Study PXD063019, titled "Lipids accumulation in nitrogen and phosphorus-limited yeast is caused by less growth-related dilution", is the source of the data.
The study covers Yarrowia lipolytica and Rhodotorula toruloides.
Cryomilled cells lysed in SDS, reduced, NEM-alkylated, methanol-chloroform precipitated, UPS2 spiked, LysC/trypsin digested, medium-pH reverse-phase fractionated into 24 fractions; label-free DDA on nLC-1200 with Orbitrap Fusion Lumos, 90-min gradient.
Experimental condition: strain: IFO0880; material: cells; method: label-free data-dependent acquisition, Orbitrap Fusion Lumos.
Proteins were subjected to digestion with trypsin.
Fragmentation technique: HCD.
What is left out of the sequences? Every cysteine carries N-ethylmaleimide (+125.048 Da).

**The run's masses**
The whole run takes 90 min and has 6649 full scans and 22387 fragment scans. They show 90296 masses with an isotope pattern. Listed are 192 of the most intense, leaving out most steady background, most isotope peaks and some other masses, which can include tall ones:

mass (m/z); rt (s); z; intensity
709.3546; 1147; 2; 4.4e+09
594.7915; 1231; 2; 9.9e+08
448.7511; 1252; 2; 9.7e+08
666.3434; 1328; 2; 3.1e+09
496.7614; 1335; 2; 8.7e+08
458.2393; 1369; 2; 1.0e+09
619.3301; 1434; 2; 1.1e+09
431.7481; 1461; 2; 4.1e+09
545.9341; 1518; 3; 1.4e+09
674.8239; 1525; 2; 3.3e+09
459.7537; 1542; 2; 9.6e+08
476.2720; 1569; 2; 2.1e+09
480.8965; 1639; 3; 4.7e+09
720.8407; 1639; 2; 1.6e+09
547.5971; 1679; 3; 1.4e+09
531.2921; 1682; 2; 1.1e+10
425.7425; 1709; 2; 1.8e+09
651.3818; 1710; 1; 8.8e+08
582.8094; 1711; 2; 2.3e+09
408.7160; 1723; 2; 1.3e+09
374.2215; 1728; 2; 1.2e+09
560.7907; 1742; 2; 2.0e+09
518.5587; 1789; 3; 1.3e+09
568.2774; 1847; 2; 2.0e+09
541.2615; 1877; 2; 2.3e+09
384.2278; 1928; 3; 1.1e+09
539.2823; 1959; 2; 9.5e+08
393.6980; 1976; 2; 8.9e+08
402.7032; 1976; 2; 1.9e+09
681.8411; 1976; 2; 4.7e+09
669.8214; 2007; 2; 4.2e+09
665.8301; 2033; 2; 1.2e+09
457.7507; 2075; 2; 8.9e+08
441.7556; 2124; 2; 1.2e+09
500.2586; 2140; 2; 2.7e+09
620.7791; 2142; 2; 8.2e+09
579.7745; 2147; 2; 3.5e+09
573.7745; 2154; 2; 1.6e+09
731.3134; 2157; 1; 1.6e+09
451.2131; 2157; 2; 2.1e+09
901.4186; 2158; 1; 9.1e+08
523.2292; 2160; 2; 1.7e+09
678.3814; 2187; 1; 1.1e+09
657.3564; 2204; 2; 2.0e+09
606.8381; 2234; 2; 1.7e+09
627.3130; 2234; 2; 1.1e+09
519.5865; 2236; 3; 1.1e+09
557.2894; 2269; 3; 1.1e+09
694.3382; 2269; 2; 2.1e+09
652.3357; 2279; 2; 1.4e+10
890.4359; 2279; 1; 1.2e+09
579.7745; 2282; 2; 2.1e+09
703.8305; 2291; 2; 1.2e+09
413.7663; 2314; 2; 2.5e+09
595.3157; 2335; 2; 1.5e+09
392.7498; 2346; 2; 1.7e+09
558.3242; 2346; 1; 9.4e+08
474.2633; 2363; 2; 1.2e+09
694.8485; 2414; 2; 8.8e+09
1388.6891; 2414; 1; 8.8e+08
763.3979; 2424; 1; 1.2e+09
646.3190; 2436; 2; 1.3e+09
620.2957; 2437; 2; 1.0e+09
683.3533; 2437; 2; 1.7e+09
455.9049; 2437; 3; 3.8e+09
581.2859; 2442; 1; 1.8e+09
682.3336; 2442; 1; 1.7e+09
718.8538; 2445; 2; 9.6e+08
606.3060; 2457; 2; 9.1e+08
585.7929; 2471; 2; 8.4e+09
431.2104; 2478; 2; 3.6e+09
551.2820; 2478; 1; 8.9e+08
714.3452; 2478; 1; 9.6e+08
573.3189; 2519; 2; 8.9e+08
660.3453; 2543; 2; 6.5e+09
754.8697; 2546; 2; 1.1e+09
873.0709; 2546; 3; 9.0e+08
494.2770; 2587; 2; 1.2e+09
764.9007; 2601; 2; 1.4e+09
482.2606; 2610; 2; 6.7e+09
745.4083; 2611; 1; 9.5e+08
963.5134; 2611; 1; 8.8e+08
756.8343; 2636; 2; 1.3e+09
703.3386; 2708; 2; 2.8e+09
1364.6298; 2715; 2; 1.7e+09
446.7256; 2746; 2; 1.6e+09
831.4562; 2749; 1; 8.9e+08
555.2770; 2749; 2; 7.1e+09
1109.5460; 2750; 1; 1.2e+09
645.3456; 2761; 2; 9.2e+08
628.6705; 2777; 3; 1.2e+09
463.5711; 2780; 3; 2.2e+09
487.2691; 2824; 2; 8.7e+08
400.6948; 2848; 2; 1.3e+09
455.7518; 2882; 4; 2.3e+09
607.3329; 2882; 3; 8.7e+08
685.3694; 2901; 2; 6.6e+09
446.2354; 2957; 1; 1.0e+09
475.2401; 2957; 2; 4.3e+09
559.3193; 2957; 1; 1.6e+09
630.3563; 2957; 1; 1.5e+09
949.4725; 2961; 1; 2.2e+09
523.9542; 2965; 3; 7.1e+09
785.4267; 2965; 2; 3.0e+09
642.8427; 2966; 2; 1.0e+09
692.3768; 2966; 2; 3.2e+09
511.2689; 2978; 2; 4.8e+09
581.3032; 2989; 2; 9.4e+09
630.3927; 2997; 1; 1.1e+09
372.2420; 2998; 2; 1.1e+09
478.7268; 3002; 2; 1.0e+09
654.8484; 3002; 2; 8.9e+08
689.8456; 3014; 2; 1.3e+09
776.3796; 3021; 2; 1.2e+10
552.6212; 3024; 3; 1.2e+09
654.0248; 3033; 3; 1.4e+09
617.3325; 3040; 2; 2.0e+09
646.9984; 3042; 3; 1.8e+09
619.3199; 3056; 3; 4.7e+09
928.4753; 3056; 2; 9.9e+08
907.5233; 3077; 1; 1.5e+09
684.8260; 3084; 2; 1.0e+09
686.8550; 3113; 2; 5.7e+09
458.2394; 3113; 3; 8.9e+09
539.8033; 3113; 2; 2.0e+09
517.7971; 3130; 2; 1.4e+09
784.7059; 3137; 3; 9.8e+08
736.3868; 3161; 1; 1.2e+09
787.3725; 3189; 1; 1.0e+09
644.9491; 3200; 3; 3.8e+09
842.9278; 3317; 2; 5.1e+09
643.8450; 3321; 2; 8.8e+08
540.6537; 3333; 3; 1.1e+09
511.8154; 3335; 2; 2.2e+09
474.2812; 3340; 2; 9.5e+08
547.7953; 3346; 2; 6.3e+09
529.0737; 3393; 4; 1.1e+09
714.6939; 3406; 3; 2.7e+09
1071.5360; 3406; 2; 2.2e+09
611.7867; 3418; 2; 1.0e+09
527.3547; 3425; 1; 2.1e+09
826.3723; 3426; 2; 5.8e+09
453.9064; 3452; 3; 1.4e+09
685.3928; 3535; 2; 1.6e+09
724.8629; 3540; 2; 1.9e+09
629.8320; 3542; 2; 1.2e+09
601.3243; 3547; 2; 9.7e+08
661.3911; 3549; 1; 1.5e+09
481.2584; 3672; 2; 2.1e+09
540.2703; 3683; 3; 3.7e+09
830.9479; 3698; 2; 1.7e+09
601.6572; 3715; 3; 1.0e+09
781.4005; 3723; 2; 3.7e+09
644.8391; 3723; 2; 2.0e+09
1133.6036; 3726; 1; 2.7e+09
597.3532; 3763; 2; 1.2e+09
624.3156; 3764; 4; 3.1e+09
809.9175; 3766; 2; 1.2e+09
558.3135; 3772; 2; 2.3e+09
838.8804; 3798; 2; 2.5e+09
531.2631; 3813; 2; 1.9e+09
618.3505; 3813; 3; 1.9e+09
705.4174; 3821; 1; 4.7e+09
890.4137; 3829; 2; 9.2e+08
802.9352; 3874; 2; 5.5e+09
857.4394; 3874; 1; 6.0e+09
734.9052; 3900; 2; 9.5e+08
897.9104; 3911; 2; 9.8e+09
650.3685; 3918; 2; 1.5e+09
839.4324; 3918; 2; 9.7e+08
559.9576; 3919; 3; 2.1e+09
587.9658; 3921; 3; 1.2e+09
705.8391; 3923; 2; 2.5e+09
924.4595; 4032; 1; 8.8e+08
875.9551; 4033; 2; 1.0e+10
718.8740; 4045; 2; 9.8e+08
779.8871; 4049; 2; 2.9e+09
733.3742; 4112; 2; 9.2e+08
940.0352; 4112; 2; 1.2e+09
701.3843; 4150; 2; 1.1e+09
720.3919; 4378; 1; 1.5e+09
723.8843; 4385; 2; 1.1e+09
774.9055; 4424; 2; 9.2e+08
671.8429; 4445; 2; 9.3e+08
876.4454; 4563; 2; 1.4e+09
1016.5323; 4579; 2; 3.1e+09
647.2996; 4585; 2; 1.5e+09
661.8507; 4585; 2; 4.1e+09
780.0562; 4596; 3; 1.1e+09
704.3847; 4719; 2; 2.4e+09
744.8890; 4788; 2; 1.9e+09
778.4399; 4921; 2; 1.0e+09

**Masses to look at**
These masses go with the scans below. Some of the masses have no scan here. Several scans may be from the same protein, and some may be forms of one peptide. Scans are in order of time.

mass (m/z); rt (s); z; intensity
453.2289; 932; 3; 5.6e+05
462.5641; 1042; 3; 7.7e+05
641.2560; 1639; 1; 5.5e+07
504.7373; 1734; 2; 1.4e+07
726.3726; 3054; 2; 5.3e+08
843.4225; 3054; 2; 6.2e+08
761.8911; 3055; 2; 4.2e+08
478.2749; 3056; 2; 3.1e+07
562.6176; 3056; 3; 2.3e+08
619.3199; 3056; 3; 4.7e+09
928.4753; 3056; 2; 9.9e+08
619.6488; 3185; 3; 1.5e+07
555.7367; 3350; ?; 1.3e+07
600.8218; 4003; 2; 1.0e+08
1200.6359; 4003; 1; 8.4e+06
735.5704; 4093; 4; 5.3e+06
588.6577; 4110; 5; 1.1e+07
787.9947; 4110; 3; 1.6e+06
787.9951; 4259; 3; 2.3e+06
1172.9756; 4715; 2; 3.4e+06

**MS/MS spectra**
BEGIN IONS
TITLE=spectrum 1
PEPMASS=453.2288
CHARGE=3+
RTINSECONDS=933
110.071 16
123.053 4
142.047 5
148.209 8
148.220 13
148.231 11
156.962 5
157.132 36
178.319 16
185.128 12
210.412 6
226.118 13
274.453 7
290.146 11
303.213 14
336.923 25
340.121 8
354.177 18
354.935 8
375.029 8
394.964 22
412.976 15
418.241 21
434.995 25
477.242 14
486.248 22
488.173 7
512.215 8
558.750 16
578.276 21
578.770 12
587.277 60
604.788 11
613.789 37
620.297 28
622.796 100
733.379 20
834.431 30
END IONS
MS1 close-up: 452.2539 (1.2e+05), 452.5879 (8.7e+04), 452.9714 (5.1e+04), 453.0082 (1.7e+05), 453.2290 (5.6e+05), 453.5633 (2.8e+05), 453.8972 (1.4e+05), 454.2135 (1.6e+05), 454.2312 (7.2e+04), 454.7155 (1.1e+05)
What it could be:
1. LASDHTLSDDRK, 99%
From: Serine/threonine-protein kinase CBK1 (AAT19DRAFT_9701, A0A2T0A0Q5)
Annotation:
mz,ion
110.071,imm H
157.132,a2
185.128,b2
303.213,y2
340.121,internal SDH
418.241,y3
477.242,y8-H2O 2+
486.248,y8 2+
578.276,y10-H2O 2+
587.277,y10 2+
613.789,y11-H2O 2+
620.297,y5
622.796,y11 2+
733.379,y6
834.431,y7

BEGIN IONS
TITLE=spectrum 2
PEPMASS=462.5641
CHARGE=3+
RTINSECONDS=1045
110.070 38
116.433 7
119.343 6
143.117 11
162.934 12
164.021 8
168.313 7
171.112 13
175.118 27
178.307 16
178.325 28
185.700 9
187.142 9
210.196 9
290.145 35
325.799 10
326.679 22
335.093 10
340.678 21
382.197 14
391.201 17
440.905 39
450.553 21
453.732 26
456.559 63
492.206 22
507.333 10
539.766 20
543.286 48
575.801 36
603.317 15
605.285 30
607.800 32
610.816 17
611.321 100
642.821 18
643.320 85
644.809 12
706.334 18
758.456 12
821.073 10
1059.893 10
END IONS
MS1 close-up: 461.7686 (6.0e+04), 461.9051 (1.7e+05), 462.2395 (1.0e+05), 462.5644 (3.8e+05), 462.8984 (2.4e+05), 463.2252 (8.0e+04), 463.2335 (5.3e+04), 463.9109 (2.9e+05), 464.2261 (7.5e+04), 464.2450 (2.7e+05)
What it could be:
1. RLASDHTLSDDR, 90%
From: Serine/threonine-protein kinase CBK1 (AAT19DRAFT_9701, A0A2T0A0Q5)
Annotation:
mz,ion
110.070,imm H
175.118,y1
290.145,y2
340.678,b6 2+
382.197,b7-H2O 2+
391.201,b7 2+
456.559,parent-H2O 3+
492.206,y4
539.766,b10-H2O 2+
543.286,b5
605.285,y5
706.334,y6

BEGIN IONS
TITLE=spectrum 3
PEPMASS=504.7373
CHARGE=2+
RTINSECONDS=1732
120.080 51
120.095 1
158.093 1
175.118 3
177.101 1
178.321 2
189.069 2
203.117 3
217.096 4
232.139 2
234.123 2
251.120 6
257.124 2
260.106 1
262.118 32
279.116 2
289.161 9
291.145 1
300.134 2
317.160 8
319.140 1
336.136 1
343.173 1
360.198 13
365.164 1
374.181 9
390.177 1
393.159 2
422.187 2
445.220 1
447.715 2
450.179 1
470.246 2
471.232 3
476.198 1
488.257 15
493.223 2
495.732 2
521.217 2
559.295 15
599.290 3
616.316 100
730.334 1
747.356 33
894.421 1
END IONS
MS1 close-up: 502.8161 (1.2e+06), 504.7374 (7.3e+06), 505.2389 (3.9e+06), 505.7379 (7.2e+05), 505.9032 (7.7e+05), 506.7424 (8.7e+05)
What it could be:
1. GGFMGAQAGGR, 99%
From: BY PROTMAP: gi|647395273|emb|CDR36563.1| RHTO0S02e03840g1_1 [Rhodosporidium toruloides] (FGENESH: predicted gene_8.389, A0A0K3CI80)
Annotation:
mz,ion
120.080,imm F
158.093,y1-NH3
175.118,y1
189.069,internal MG
232.139,y2
234.123,a3
251.120,internal FM-CO
257.124,internal GAQ
260.106,internal MGA
262.118,b3
279.116,internal FM
289.161,y3
336.136,internal GFM
343.173,y4-NH3
360.198,y4
365.164,a4
374.181,y8 2+
393.159,b4
422.187,a5
447.715,y9 2+
450.179,b5
471.232,y5-NH3
488.257,y5
493.223,a6
495.732,parent-H2O 2+
521.217,b6
559.295,y6
599.290,y7-NH3
616.316,y7
730.334,y8-NH3
747.356,y8
894.421,y9

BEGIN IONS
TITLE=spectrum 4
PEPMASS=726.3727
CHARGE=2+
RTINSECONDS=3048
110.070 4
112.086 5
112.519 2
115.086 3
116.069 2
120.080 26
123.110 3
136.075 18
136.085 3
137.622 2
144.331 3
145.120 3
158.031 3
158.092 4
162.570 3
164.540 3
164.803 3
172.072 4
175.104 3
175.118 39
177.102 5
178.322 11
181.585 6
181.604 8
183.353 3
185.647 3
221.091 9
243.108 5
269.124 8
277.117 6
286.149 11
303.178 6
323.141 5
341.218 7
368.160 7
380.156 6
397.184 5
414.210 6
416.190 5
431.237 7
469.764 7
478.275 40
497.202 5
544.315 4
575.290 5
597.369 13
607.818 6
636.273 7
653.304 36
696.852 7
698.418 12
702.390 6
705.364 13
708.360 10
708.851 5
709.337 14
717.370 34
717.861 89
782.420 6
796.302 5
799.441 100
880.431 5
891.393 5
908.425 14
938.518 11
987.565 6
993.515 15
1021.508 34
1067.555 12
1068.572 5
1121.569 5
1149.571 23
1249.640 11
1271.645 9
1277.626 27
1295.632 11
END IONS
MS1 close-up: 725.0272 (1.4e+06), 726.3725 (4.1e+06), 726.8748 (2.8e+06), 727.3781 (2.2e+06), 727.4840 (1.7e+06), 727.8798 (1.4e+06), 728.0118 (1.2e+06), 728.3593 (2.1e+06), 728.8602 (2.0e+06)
What it could be:
1. YGFERPSAIQQR, 99%
From: ATP-dependent RNA helicase eIF4A (FGENESH: predicted gene_4.63, A0A0K3CGW5)
Annotation:
mz,ion
112.086,imm R-NH3
120.080,imm F
136.075,imm Y
158.092,y1-NH3
175.118,y1
221.091,b2
277.117,internal FE
286.149,y2-NH3
303.178,y2
368.160,b3
414.210,y3-NH3
431.237,y3
469.764,y8-NH3 2+
478.275,y8 2+
497.202,b4
544.315,y4
575.290,b10 2+
607.818,y10-NH3 2+
636.273,b5-NH3
653.304,b5
702.390,y6
717.370,parent-H2O 2+
717.861,parent-NH3 2+
782.420,y7-NH3
799.441,y7
880.431,a8
891.393,b8-NH3
908.425,b8
938.518,y8-NH3
993.515,a9
1021.508,b9
1067.555,y9-NH3
1121.569,a10
1149.571,b10
1271.645,y11-NH3
1277.626,b11

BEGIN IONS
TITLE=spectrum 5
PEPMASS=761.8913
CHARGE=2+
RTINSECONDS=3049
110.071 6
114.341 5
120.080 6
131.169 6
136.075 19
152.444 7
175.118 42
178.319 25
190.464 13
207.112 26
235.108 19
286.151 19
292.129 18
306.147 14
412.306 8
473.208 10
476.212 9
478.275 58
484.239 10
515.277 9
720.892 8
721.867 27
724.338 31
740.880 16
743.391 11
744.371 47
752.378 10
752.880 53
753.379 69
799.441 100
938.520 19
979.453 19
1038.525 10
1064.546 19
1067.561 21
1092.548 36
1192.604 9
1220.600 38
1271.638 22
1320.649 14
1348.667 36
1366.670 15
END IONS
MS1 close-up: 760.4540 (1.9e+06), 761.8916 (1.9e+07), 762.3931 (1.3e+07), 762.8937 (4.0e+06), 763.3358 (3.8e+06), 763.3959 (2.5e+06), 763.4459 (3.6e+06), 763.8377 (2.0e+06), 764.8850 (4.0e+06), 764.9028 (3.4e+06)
Relative to scan 4, the neutral mass is about 71.04 Da heavier. The two peak together, so the shorter may have broken off the longer in the ion source. Recurring here: scan 4's y1, y7 and y8 2+. Shifted by that mass: that scan's b2 to 292.129 (b3 here), b5 to 724.338 (b6 here), b8 to 979.453 (b9 here), b9 to 1092.548 (b10 here), b10 to 1220.600 (b11 here).
What it could be:
1. AYGFERPSAIQQR, 99%
From: ATP-dependent RNA helicase eIF4A (FGENESH: predicted gene_4.63, A0A0K3CGW5)
Annotation:
mz,ion
120.080,imm F
136.075,imm Y
175.118,y1
207.112,a2
235.108,b2
286.151,y2-NH3
292.129,b3
478.275,y8 2+
724.338,b6
752.880,parent-H2O 2+
753.379,parent-NH3 2+
799.441,y7
938.520,y8-NH3
979.453,b9
1064.546,a10
1067.561,y9-NH3
1092.548,b10
1192.604,a11
1220.600,b11
1271.638,y11-NH3
1348.667,b12

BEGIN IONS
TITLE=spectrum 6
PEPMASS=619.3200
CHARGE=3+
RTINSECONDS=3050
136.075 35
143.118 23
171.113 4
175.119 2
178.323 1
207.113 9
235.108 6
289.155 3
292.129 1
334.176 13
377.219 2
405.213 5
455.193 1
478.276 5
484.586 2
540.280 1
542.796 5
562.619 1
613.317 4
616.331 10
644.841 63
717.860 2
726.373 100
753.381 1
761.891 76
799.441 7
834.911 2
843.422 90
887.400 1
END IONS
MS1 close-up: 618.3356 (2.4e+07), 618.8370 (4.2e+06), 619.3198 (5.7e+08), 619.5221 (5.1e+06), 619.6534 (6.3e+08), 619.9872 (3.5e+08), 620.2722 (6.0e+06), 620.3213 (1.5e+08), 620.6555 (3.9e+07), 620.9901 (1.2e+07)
Against scan 5, the neutral mass is about 333.17 Da heavier. The two peak together, so the shorter may have broken off the longer in the ion source. Recurring here: that scan's y1, y7 and y8 2+.
What it could be:
1. GIYAYGFERPSAIQQR, 99%
From: ATP-dependent RNA helicase eIF4A (FGENESH: predicted gene_4.63, A0A0K3CGW5)
Annotation:
mz,ion
136.075,imm Y
143.118,a2
171.113,b2
175.119,y1
207.113,internal YA-CO
235.108,internal YA
292.129,internal AYG
334.176,b3
377.219,a4
405.213,b4
455.193,internal YAYG
478.276,y8 2+
542.796,y9 2+
562.619,y14 3+
613.317,parent-H2O 3+
616.331,y10 2+
644.841,y11 2+
717.860,y12-NH3 2+
726.373,y12 2+
753.381,y13-NH3 2+
761.891,y13 2+
799.441,y7
834.911,y14-NH3 2+
843.422,y14 2+

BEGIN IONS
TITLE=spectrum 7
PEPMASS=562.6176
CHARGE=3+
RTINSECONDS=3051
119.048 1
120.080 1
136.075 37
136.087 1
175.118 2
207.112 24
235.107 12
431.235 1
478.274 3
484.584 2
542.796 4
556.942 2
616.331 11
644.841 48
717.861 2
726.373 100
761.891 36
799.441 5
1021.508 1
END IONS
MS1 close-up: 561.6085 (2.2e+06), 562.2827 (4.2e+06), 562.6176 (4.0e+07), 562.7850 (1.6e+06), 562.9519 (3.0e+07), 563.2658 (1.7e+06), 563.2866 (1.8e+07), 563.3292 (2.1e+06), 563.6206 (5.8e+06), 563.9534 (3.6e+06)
Against scan 5, the neutral mass is about 163.06 Da heavier. The two peak together, so the shorter may have broken off the longer in the ion source. Shared peaks include that scan's y1, y7 and y8 2+.
What it could be:
1. YAYGFERPSAIQQR, 99%
From: ATP-dependent RNA helicase eIF4A (FGENESH: predicted gene_4.63, A0A0K3CGW5)
Annotation:
mz,ion
120.080,imm F
136.075,imm Y
175.118,y1
207.112,a2
235.107,b2
431.235,y3
478.274,y8 2+
484.584,y12 3+
542.796,y9 2+
556.942,parent-NH3 3+
616.331,y10 2+
644.841,y11 2+
717.861,y12-NH3 2+
726.373,y12 2+
761.891,y13 2+
799.441,y7

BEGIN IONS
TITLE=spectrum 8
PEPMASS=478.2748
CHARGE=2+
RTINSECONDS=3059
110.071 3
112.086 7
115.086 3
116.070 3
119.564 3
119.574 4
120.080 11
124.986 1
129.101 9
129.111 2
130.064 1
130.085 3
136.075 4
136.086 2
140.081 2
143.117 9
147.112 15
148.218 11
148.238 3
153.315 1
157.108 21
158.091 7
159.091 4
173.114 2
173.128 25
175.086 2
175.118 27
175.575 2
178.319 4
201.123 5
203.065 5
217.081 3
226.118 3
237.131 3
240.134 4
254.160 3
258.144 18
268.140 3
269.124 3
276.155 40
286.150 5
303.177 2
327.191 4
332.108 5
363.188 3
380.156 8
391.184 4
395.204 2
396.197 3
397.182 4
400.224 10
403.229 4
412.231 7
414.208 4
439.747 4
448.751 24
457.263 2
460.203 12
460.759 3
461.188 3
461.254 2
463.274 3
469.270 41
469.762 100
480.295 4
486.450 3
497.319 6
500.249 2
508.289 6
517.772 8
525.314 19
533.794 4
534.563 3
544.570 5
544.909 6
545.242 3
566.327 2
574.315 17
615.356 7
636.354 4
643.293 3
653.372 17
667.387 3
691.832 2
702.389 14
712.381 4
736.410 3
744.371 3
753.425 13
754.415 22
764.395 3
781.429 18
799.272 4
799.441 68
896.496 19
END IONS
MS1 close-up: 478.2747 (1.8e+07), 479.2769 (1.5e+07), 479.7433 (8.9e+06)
Compared with scan 4, the neutral mass is about 496.20 Da lighter. The two peak together, so the shorter may have broken off the longer in the ion source. Recurring here: scan 4's y1, y2, y6 and y7. Moved by the same mass, divided by the ion's charge: that scan's b8 to 412.231 (b4 here), b9 to 525.314 (b5 here), b10 to 653.372 (b6 here), b10 2+ to 327.191 (b6 2+ here), b11 to 781.429 (b7 here).
What it could be:
1. RPSAIQQR, 99%
From: ATP-dependent RNA helicase eIF4A (FGENESH: predicted gene_4.63, A0A0K3CGW5)
Annotation:
mz,ion
112.086,imm R-NH3
157.108,y1-H2O
158.091,y1-NH3
175.118,y1
237.131,b2-NH3
254.160,b2
286.150,y2-NH3
303.177,y2
327.191,b6 2+
395.204,b4-NH3
400.224,y7 2+
412.231,b4
414.208,y3-NH3
469.270,parent-H2O 2+
469.762,parent-NH3 2+
497.319,a5
508.289,b5-NH3
525.314,b5
615.356,y5
653.372,b6
702.389,y6
781.429,b7
799.441,y7

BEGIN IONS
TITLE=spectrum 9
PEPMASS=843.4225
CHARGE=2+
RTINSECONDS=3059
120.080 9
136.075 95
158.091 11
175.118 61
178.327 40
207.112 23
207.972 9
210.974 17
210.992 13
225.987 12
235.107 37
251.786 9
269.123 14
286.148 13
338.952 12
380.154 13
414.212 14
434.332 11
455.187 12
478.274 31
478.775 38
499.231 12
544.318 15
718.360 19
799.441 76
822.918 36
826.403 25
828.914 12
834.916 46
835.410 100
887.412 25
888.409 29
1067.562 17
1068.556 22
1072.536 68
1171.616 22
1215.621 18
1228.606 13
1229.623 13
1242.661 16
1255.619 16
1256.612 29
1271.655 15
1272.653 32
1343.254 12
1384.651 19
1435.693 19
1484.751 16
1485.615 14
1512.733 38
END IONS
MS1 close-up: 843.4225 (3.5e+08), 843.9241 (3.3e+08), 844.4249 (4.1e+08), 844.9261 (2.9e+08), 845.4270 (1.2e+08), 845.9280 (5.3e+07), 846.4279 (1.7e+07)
The same neutral mass as scan 7, in a different charge state and at about the same time. The peaks in common include that scan's b2, y1, y7 and y8 2+.
What it could be:
1. YAYGFERPSAIQQR, 99%
From: ATP-dependent RNA helicase eIF4A (FGENESH: predicted gene_4.63, A0A0K3CGW5)
Annotation:
mz,ion
120.080,imm F
136.075,imm Y
158.091,y1-NH3
175.118,y1
207.112,a2
235.107,b2
286.148,y2-NH3
380.154,b3-H2O
414.212,y3-NH3
455.187,b4
478.274,y8 2+
544.318,y4
799.441,y7
834.916,parent-NH3 2+
887.412,b7
1067.562,y9-NH3
1068.556,y9-NH3 isotope
1255.619,b11
1271.655,y11-NH3

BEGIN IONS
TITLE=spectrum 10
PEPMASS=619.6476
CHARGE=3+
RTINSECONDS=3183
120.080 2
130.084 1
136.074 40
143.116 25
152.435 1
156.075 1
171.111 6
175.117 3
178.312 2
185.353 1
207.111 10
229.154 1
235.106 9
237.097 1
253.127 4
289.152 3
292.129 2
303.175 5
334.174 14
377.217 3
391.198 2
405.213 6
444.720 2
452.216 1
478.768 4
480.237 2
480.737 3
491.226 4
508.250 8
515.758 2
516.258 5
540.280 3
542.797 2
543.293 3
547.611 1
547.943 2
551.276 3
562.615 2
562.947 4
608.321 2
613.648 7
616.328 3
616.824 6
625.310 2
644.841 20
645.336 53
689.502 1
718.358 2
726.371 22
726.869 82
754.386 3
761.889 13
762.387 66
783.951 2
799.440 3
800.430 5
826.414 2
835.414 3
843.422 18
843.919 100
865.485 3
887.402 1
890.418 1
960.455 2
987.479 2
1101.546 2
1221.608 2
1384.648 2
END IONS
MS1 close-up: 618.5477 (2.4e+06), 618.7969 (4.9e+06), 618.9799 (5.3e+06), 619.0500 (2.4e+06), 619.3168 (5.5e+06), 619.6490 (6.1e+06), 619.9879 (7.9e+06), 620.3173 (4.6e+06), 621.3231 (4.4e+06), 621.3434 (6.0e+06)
Compared with scan 6, this peptide measures about 0.98 Da heavier. Shared peaks include scan 6's b2, b3, b4 and y1. Shifted by that mass, divided by the ion's charge: that scan's y7 to 800.430, y8 2+ to 478.768, y9 2+ to 543.293, y10 2+ to 616.824, y11 2+ to 645.336.
What it could be:
1. GIYAYGFERPSAIQ[+0.9840]QR, 85%
2. GIYAYGFERPSAIQQ[+0.9840]R, 10%
Localization is not certain.
From: ATP-dependent RNA helicase eIF4A (FGENESH: predicted gene_4.63, A0A0K3CGW5)
Annotation (best match):
mz,ion
120.080,imm F
136.074,imm Y
143.116,a2
171.111,b2
175.117,y1
292.129,internal AYG
303.175,y2
334.174,b3
377.217,a4
405.213,b4
478.768,y8 2+
543.293,y9 2+
562.947,y14 3+
608.321,y10-NH3 2+
613.648,parent-H2O 3+
616.824,y10 2+
625.310,b6
645.336,y11 2+
718.358,y12-NH3 2+
726.869,y12 2+
762.387,y13 2+
800.430,y7
835.414,y14-NH3 2+
843.919,y14 2+

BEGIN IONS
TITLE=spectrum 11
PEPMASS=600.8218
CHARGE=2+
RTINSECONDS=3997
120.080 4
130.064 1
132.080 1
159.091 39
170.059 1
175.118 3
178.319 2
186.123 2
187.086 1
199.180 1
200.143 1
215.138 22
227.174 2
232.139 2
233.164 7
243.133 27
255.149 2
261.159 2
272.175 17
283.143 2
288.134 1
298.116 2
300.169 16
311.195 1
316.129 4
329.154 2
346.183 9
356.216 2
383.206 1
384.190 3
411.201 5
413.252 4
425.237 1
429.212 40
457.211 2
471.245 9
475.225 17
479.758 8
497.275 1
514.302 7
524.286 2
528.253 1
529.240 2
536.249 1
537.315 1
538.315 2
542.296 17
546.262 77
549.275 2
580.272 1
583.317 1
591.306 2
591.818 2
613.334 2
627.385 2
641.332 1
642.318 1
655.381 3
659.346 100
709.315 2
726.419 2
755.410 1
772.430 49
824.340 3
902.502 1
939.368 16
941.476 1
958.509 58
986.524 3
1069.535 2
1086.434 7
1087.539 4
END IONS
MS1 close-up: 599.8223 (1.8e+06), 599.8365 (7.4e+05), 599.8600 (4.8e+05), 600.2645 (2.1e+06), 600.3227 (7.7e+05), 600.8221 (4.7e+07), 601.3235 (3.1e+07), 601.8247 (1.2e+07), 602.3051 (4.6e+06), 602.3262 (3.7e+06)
What it could be:
1. LEWLIAENGR, 99%
From: BY PROTMAP: gi|472581710|gb|EMS19433.1| 2-deoxyglucose-6-phosphatase [Rhodosporidium toruloides NP11] gi|647398326|emb|CDR42130.1| RHTO0S06e10154g1_1 [Rhodosporidium toruloides] (FGENESH: predicted gene_3.586, A0A0K3C990)
Annotation:
mz,ion
159.091,imm W
175.118,y1
199.180,internal LI-CO
215.138,a2
227.174,internal LI
232.139,y2
243.133,b2
272.175,internal WL-CO
288.134,internal EW-CO
298.116,internal EW-H2O
300.169,internal WL
316.129,internal EW
329.154,y3-NH3
346.183,y3
411.201,b3-H2O
413.252,internal WLI
429.212,b3
457.211,y4-H2O
471.245,y8-NH3 2+
475.225,y4
479.758,y8 2+
514.302,a4
524.286,b4-H2O
528.253,y5-H2O
529.240,y5-NH3
542.296,b4
546.262,y5
591.818,parent-H2O 2+
627.385,a5
641.332,y6-H2O
642.318,y6-NH3
655.381,b5
659.346,y6
726.419,b6
755.410,y7-NH3
772.430,y7
941.476,y8-NH3
958.509,y8
1069.535,y9-H2O

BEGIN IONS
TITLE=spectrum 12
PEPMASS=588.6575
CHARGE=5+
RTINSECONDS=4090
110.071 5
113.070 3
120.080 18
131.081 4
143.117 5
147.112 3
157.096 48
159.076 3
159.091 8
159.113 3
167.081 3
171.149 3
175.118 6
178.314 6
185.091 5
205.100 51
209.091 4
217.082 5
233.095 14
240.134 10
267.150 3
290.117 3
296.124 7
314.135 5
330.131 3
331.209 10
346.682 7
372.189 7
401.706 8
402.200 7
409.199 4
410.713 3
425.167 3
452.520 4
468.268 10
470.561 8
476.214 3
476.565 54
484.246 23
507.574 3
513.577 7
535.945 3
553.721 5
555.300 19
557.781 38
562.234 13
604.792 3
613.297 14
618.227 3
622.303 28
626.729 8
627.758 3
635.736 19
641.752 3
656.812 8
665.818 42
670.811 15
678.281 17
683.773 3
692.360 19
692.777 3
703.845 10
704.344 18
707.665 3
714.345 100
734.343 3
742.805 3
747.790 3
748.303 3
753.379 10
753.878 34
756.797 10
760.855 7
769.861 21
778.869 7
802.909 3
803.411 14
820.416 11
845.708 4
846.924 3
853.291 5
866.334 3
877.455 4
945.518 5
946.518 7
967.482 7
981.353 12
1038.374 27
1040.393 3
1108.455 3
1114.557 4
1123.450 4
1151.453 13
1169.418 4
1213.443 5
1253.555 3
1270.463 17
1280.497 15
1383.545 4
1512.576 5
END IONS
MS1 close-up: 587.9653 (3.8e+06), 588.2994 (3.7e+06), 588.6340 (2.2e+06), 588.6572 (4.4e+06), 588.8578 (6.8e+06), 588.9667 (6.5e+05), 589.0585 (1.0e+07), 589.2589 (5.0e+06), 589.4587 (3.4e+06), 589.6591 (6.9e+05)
What it could be:
1. TMGDWCHEQGIEPSEFFQHSHGVR, 99%
From: BY PROTMAP: gi|472581710|gb|EMS19433.1| 2-deoxyglucose-6-phosphatase [Rhodosporidium toruloides NP11] gi|647398326|emb|CDR42130.1| RHTO0S06e10154g1_1 [Rhodosporidium toruloides] (FGENESH: predicted gene_3.586, A0A0K3C990)
Annotation:
mz,ion
110.071,imm H
120.080,imm F
157.096,internal GV
159.091,imm W
167.081,internal PS-H2O
175.118,y1
185.091,internal PS
205.100,a2
217.082,internal SE
233.095,b2
290.117,b3
296.124,internal EPS-H2O
314.135,internal EPS
331.209,y3
346.682,y6 2+
372.189,y9 3+
401.706,y7-H2O 2+
402.200,y7-NH3 2+
410.713,y7 2+
468.268,y4
476.565,y12 3+
484.246,y8 2+
555.300,y5
557.781,y9 2+
613.297,y10-H2O 2+
622.303,y10 2+
626.729,b10-H2O 2+
635.736,b10 2+
656.812,y11-H2O 2+
665.818,y11 2+
692.360,y6
707.665,y18 3+
714.345,y12 2+
747.790,b12-H2O 2+
756.797,b12 2+
769.861,y13-H2O 2+
778.869,y13 2+
820.416,y7
845.708,y20 3+
967.482,y8
1114.557,y9
1213.443,b9
1270.463,b10
1383.545,b11
1512.576,b12

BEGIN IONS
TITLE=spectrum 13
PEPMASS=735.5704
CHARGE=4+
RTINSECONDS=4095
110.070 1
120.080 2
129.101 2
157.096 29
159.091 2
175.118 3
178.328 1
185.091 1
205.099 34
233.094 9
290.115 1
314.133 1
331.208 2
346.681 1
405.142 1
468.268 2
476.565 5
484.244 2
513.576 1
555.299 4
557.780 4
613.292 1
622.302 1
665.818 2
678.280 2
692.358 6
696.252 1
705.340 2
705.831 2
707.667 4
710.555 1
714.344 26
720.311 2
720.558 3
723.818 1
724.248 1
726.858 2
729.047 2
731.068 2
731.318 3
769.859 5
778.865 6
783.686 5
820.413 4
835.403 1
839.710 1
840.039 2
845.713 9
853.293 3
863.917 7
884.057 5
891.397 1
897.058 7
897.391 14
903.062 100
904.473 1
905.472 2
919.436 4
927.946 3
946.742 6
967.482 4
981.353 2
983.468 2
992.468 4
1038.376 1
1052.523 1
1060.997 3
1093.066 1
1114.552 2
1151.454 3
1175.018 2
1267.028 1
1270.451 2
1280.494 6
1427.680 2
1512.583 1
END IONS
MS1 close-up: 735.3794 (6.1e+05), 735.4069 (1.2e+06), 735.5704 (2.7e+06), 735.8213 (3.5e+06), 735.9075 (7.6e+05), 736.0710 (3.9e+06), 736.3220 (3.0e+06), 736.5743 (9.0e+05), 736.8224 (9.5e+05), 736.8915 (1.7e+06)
Same neutral mass as scan 12, at another charge and at about the same time. Recurring here: scan 12's y9 2+, y10 2+, y11 2+, y12 2+, y12 3+, y13 2+, y18 3+ and y20 3+.
What it could be:
1. TMGDWCHEQGIEPSEFFQHSHGVR, 99%
From: BY PROTMAP: gi|472581710|gb|EMS19433.1| 2-deoxyglucose-6-phosphatase [Rhodosporidium toruloides NP11] gi|647398326|emb|CDR42130.1| RHTO0S06e10154g1_1 [Rhodosporidium toruloides] (FGENESH: predicted gene_3.586, A0A0K3C990)
Annotation:
mz,ion
110.070,imm H
120.080,imm F
129.101,internal GV-CO
157.096,internal GV
159.091,imm W
175.118,y1
185.091,internal PS
205.099,a2
233.094,b2
290.115,b3
314.133,internal EPS
331.208,y3
346.681,y6 2+
405.142,b4
468.268,y4
476.565,y12 3+
484.244,y8 2+
555.299,y5
557.780,y9 2+
613.292,y10-H2O 2+
622.302,y10 2+
665.818,y11 2+
692.358,y6
705.340,y12-H2O 2+
705.831,y12-NH3 2+
707.667,y18 3+
714.344,y12 2+
731.068,parent-H2O 4+
731.318,parent-NH3 4+
769.859,y13-H2O 2+
778.865,y13 2+
783.686,y19 3+
820.413,y7
835.403,y14 2+
845.713,y20 3+
863.917,y15 2+
884.057,y21 3+
903.062,y22 3+
919.436,y16-NH3 2+
927.946,y16 2+
946.742,y23 3+
967.482,y8
983.468,y17-H2O 2+
992.468,y17 2+
1060.997,y18 2+
1114.552,y9
1175.018,y19 2+
1270.451,b10
1427.680,y12
1512.583,b12

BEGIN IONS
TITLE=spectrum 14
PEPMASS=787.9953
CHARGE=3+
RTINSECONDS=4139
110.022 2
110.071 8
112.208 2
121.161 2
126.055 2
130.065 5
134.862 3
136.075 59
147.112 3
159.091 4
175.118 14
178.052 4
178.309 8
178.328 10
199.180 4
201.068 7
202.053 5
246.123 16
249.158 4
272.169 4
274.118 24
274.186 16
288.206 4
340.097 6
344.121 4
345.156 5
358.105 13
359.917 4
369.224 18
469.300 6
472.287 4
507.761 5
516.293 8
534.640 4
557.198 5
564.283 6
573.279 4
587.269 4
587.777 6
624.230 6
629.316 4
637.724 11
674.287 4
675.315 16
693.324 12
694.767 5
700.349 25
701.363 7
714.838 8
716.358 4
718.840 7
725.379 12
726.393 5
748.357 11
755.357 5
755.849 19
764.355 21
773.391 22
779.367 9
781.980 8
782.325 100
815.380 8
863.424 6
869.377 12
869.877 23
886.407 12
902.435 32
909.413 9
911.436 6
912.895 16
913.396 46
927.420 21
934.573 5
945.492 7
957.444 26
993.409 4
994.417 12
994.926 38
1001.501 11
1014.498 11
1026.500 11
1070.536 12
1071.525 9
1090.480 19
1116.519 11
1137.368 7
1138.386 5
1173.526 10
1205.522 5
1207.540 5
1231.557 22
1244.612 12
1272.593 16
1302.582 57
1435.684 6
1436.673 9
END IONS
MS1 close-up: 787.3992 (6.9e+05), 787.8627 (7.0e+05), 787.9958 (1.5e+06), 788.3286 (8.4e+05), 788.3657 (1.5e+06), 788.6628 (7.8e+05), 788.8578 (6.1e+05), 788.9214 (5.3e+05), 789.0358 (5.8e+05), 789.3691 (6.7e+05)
What it could be:
1. QCYSCGGM[+15.9949]GHLAADCPSIR at M+2, 60%
2. QCYSCGGMGH[+15.9949]LAADCPSIR at M+2, 20%
Localization is not certain.
From: BY PROTMAP: gi|647395273|emb|CDR36563.1| RHTO0S02e03840g1_1 [Rhodosporidium toruloides] (FGENESH: predicted gene_8.389, A0A0K3CI80), if the peptide is right
Annotation (best match):
mz,ion
110.071,imm H
136.075,imm Y
175.118,y1
288.206,y2
340.097,b2-NH3
472.287,y4
700.349,y5
815.380,y6
869.377,y7-NH3
886.407,y7
957.444,y8
993.409,y17-H2O 2+
1070.536,y9

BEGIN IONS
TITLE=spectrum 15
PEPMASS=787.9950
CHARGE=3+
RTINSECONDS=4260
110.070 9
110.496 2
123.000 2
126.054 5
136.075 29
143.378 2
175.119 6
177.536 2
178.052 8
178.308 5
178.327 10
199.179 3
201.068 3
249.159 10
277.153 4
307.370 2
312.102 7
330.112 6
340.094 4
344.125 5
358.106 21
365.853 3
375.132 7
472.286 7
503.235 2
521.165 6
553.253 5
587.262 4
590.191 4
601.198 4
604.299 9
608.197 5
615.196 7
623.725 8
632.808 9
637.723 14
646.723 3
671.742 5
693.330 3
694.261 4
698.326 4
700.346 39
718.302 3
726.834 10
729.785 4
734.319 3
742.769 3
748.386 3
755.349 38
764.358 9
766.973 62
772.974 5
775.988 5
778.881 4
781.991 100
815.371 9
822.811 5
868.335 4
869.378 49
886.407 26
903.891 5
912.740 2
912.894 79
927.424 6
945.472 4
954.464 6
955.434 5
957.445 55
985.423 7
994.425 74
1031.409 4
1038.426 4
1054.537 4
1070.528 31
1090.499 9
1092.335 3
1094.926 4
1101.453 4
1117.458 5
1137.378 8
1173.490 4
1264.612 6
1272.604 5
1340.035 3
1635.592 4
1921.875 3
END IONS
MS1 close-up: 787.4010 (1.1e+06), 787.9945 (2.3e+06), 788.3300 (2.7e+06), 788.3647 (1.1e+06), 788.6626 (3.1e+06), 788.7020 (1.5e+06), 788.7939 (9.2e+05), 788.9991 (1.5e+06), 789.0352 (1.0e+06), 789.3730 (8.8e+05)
What it could be:
1. Q[+0.9840]CYSCGGM[+15.9949]GHLAADCPSIR at M+1, 55%
2. QCYSCGGM[+15.9949]GHLAADCPSIR at M+2, 35%
Deamidation and a 13C precursor both add about 1 Da.
From: BY PROTMAP: gi|647395273|emb|CDR36563.1| RHTO0S02e03840g1_1 [Rhodosporidium toruloides] (FGENESH: predicted gene_8.389, A0A0K3CI80)
Annotation (best match):
mz,ion
110.070,imm H
136.075,imm Y
175.119,y1
330.112,a2
340.094,b2-H2O
358.106,b2
472.286,y4
521.165,b3
590.191,b4-H2O
604.299,y10 2+
608.197,b4
632.808,y11 2+
700.346,y5
815.371,y6
869.378,y7-NH3
886.407,y7
957.445,y8
1070.528,y9
1264.612,y11

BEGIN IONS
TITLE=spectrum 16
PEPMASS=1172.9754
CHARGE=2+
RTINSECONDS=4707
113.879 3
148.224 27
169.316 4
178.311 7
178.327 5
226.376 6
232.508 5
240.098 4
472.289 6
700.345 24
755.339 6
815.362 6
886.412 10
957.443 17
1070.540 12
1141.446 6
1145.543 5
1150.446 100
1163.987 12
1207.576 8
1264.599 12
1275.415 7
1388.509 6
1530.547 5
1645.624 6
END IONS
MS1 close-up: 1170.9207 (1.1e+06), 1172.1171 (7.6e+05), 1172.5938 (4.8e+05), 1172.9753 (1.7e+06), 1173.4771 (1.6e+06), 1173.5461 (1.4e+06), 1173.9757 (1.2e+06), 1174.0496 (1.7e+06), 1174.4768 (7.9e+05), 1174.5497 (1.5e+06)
What it could be:
1. Q[+0.9840]CYSCGGMGHLAADCPSIR, 95%
From: BY PROTMAP: gi|647395273|emb|CDR36563.1| RHTO0S02e03840g1_1 [Rhodosporidium toruloides] (FGENESH: predicted gene_8.389, A0A0K3CI80)
Annotation:
mz,ion
472.289,y4
700.345,y5
755.339,y14 2+
815.362,y6
886.412,y7
957.443,y8
1070.540,y9
1163.987,parent-H2O 2+
1207.576,y10
1264.599,y11
1275.415,b10
1388.509,b11
1645.624,b14

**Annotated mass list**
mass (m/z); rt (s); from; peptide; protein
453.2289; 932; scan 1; LASDHTLSDDRK; Serine/threonine-protein kinase CBK1 (A0A2T0A0Q5)
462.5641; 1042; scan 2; RLASDHTLSDDR; Serine/threonine-protein kinase CBK1 (A0A2T0A0Q5)
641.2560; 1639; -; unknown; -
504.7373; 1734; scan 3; GGFMGAQAGGR; BY PROTMAP: gi|647395273|emb|CDR36563.1| RHTO0S02e03840g1_1 [Rhodosporidium toruloides] (A0A0K3CI80)
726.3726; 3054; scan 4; YGFERPSAIQQR; ATP-dependent RNA helicase eIF4A (A0A0K3CGW5)
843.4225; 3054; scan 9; YAYGFERPSAIQQR; ATP-dependent RNA helicase eIF4A (A0A0K3CGW5)
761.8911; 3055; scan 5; AYGFERPSAIQQR; ATP-dependent RNA helicase eIF4A (A0A0K3CGW5)
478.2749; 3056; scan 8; RPSAIQQR; ATP-dependent RNA helicase eIF4A (A0A0K3CGW5)
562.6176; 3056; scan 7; YAYGFERPSAIQQR; ATP-dependent RNA helicase eIF4A (A0A0K3CGW5)
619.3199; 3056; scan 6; GIYAYGFERPSAIQQR; ATP-dependent RNA helicase eIF4A (A0A0K3CGW5)
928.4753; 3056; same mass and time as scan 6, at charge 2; GIYAYGFERPSAIQQR; ATP-dependent RNA helicase eIF4A (A0A0K3CGW5)
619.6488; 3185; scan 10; GIYAYGFERPSAIQ[+0.9840]QR (site uncertain); ATP-dependent RNA helicase eIF4A (A0A0K3CGW5)
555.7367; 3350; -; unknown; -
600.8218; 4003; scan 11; LEWLIAENGR; BY PROTMAP: gi|472581710|gb|EMS19433.1| 2-deoxyglucose-6-phosphatase [Rhodosporidium toruloides NP11] gi|647398326|emb|CDR42130.1| RHTO0S06e10154g1_1 [Rhodosporidium toruloides] (A0A0K3C990)
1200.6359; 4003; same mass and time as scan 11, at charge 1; LEWLIAENGR; BY PROTMAP: gi|472581710|gb|EMS19433.1| 2-deoxyglucose-6-phosphatase [Rhodosporidium toruloides NP11] gi|647398326|emb|CDR42130.1| RHTO0S06e10154g1_1 [Rhodosporidium toruloides] (A0A0K3C990)
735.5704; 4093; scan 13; TMGDWCHEQGIEPSEFFQHSHGVR; BY PROTMAP: gi|472581710|gb|EMS19433.1| 2-deoxyglucose-6-phosphatase [Rhodosporidium toruloides NP11] gi|647398326|emb|CDR42130.1| RHTO0S06e10154g1_1 [Rhodosporidium toruloides] (A0A0K3C990)
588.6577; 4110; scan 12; TMGDWCHEQGIEPSEFFQHSHGVR; BY PROTMAP: gi|472581710|gb|EMS19433.1| 2-deoxyglucose-6-phosphatase [Rhodosporidium toruloides NP11] gi|647398326|emb|CDR42130.1| RHTO0S06e10154g1_1 [Rhodosporidium toruloides] (A0A0K3C990)
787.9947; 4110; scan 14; QCYSCGGM[+15.9949]GHLAADCPSIR at M+2 (uncertain); BY PROTMAP: gi|647395273|emb|CDR36563.1| RHTO0S02e03840g1_1 [Rhodosporidium toruloides] (A0A0K3CI80), if the peptide is right
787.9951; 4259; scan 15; Q[+0.9840]CYSCGGM[+15.9949]GHLAADCPSIR at M+1 (uncertain); BY PROTMAP: gi|647395273|emb|CDR36563.1| RHTO0S02e03840g1_1 [Rhodosporidium toruloides] (A0A0K3CI80)
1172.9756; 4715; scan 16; Q[+0.9840]CYSCGGMGHLAADCPSIR; BY PROTMAP: gi|647395273|emb|CDR36563.1| RHTO0S02e03840g1_1 [Rhodosporidium toruloides] (A0A0K3CI80)

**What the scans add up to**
- Scans 1 and 2: 2 peptides of Serine/threonine-protein kinase CBK1 (AAT19DRAFT_9701, A0A2T0A0Q5). These scans cover residues 136-148 of its 559 residues.
- Scans 3, 15 and 16: 2 peptides of BY PROTMAP: gi|647395273|emb|CDR36563.1| RHTO0S02e03840g1_1 [Rhodosporidium toruloides] (FGENESH: predicted gene_8.389, A0A0K3CI80). These scans cover residues 57-75 and 147-157 of its 214 residues. Scan 14 may belong here too.
- Scans 4, 5, 6, 7, 8, 9 and 10: 5 peptides of ATP-dependent RNA helicase eIF4A (FGENESH: predicted gene_4.63, A0A0K3CGW5). These scans cover residues 57-72 of its 416 residues.
- Scans 11, 12 and 13: 2 peptides of BY PROTMAP: gi|472581710|gb|EMS19433.1| 2-deoxyglucose-6-phosphatase [Rhodosporidium toruloides NP11] gi|647398326|emb|CDR42130.1| RHTO0S06e10154g1_1 [Rhodosporidium toruloides] (FGENESH: predicted gene_3.586, A0A0K3C990). These scans cover residues 28-51 and 81-90 of its 262 residues.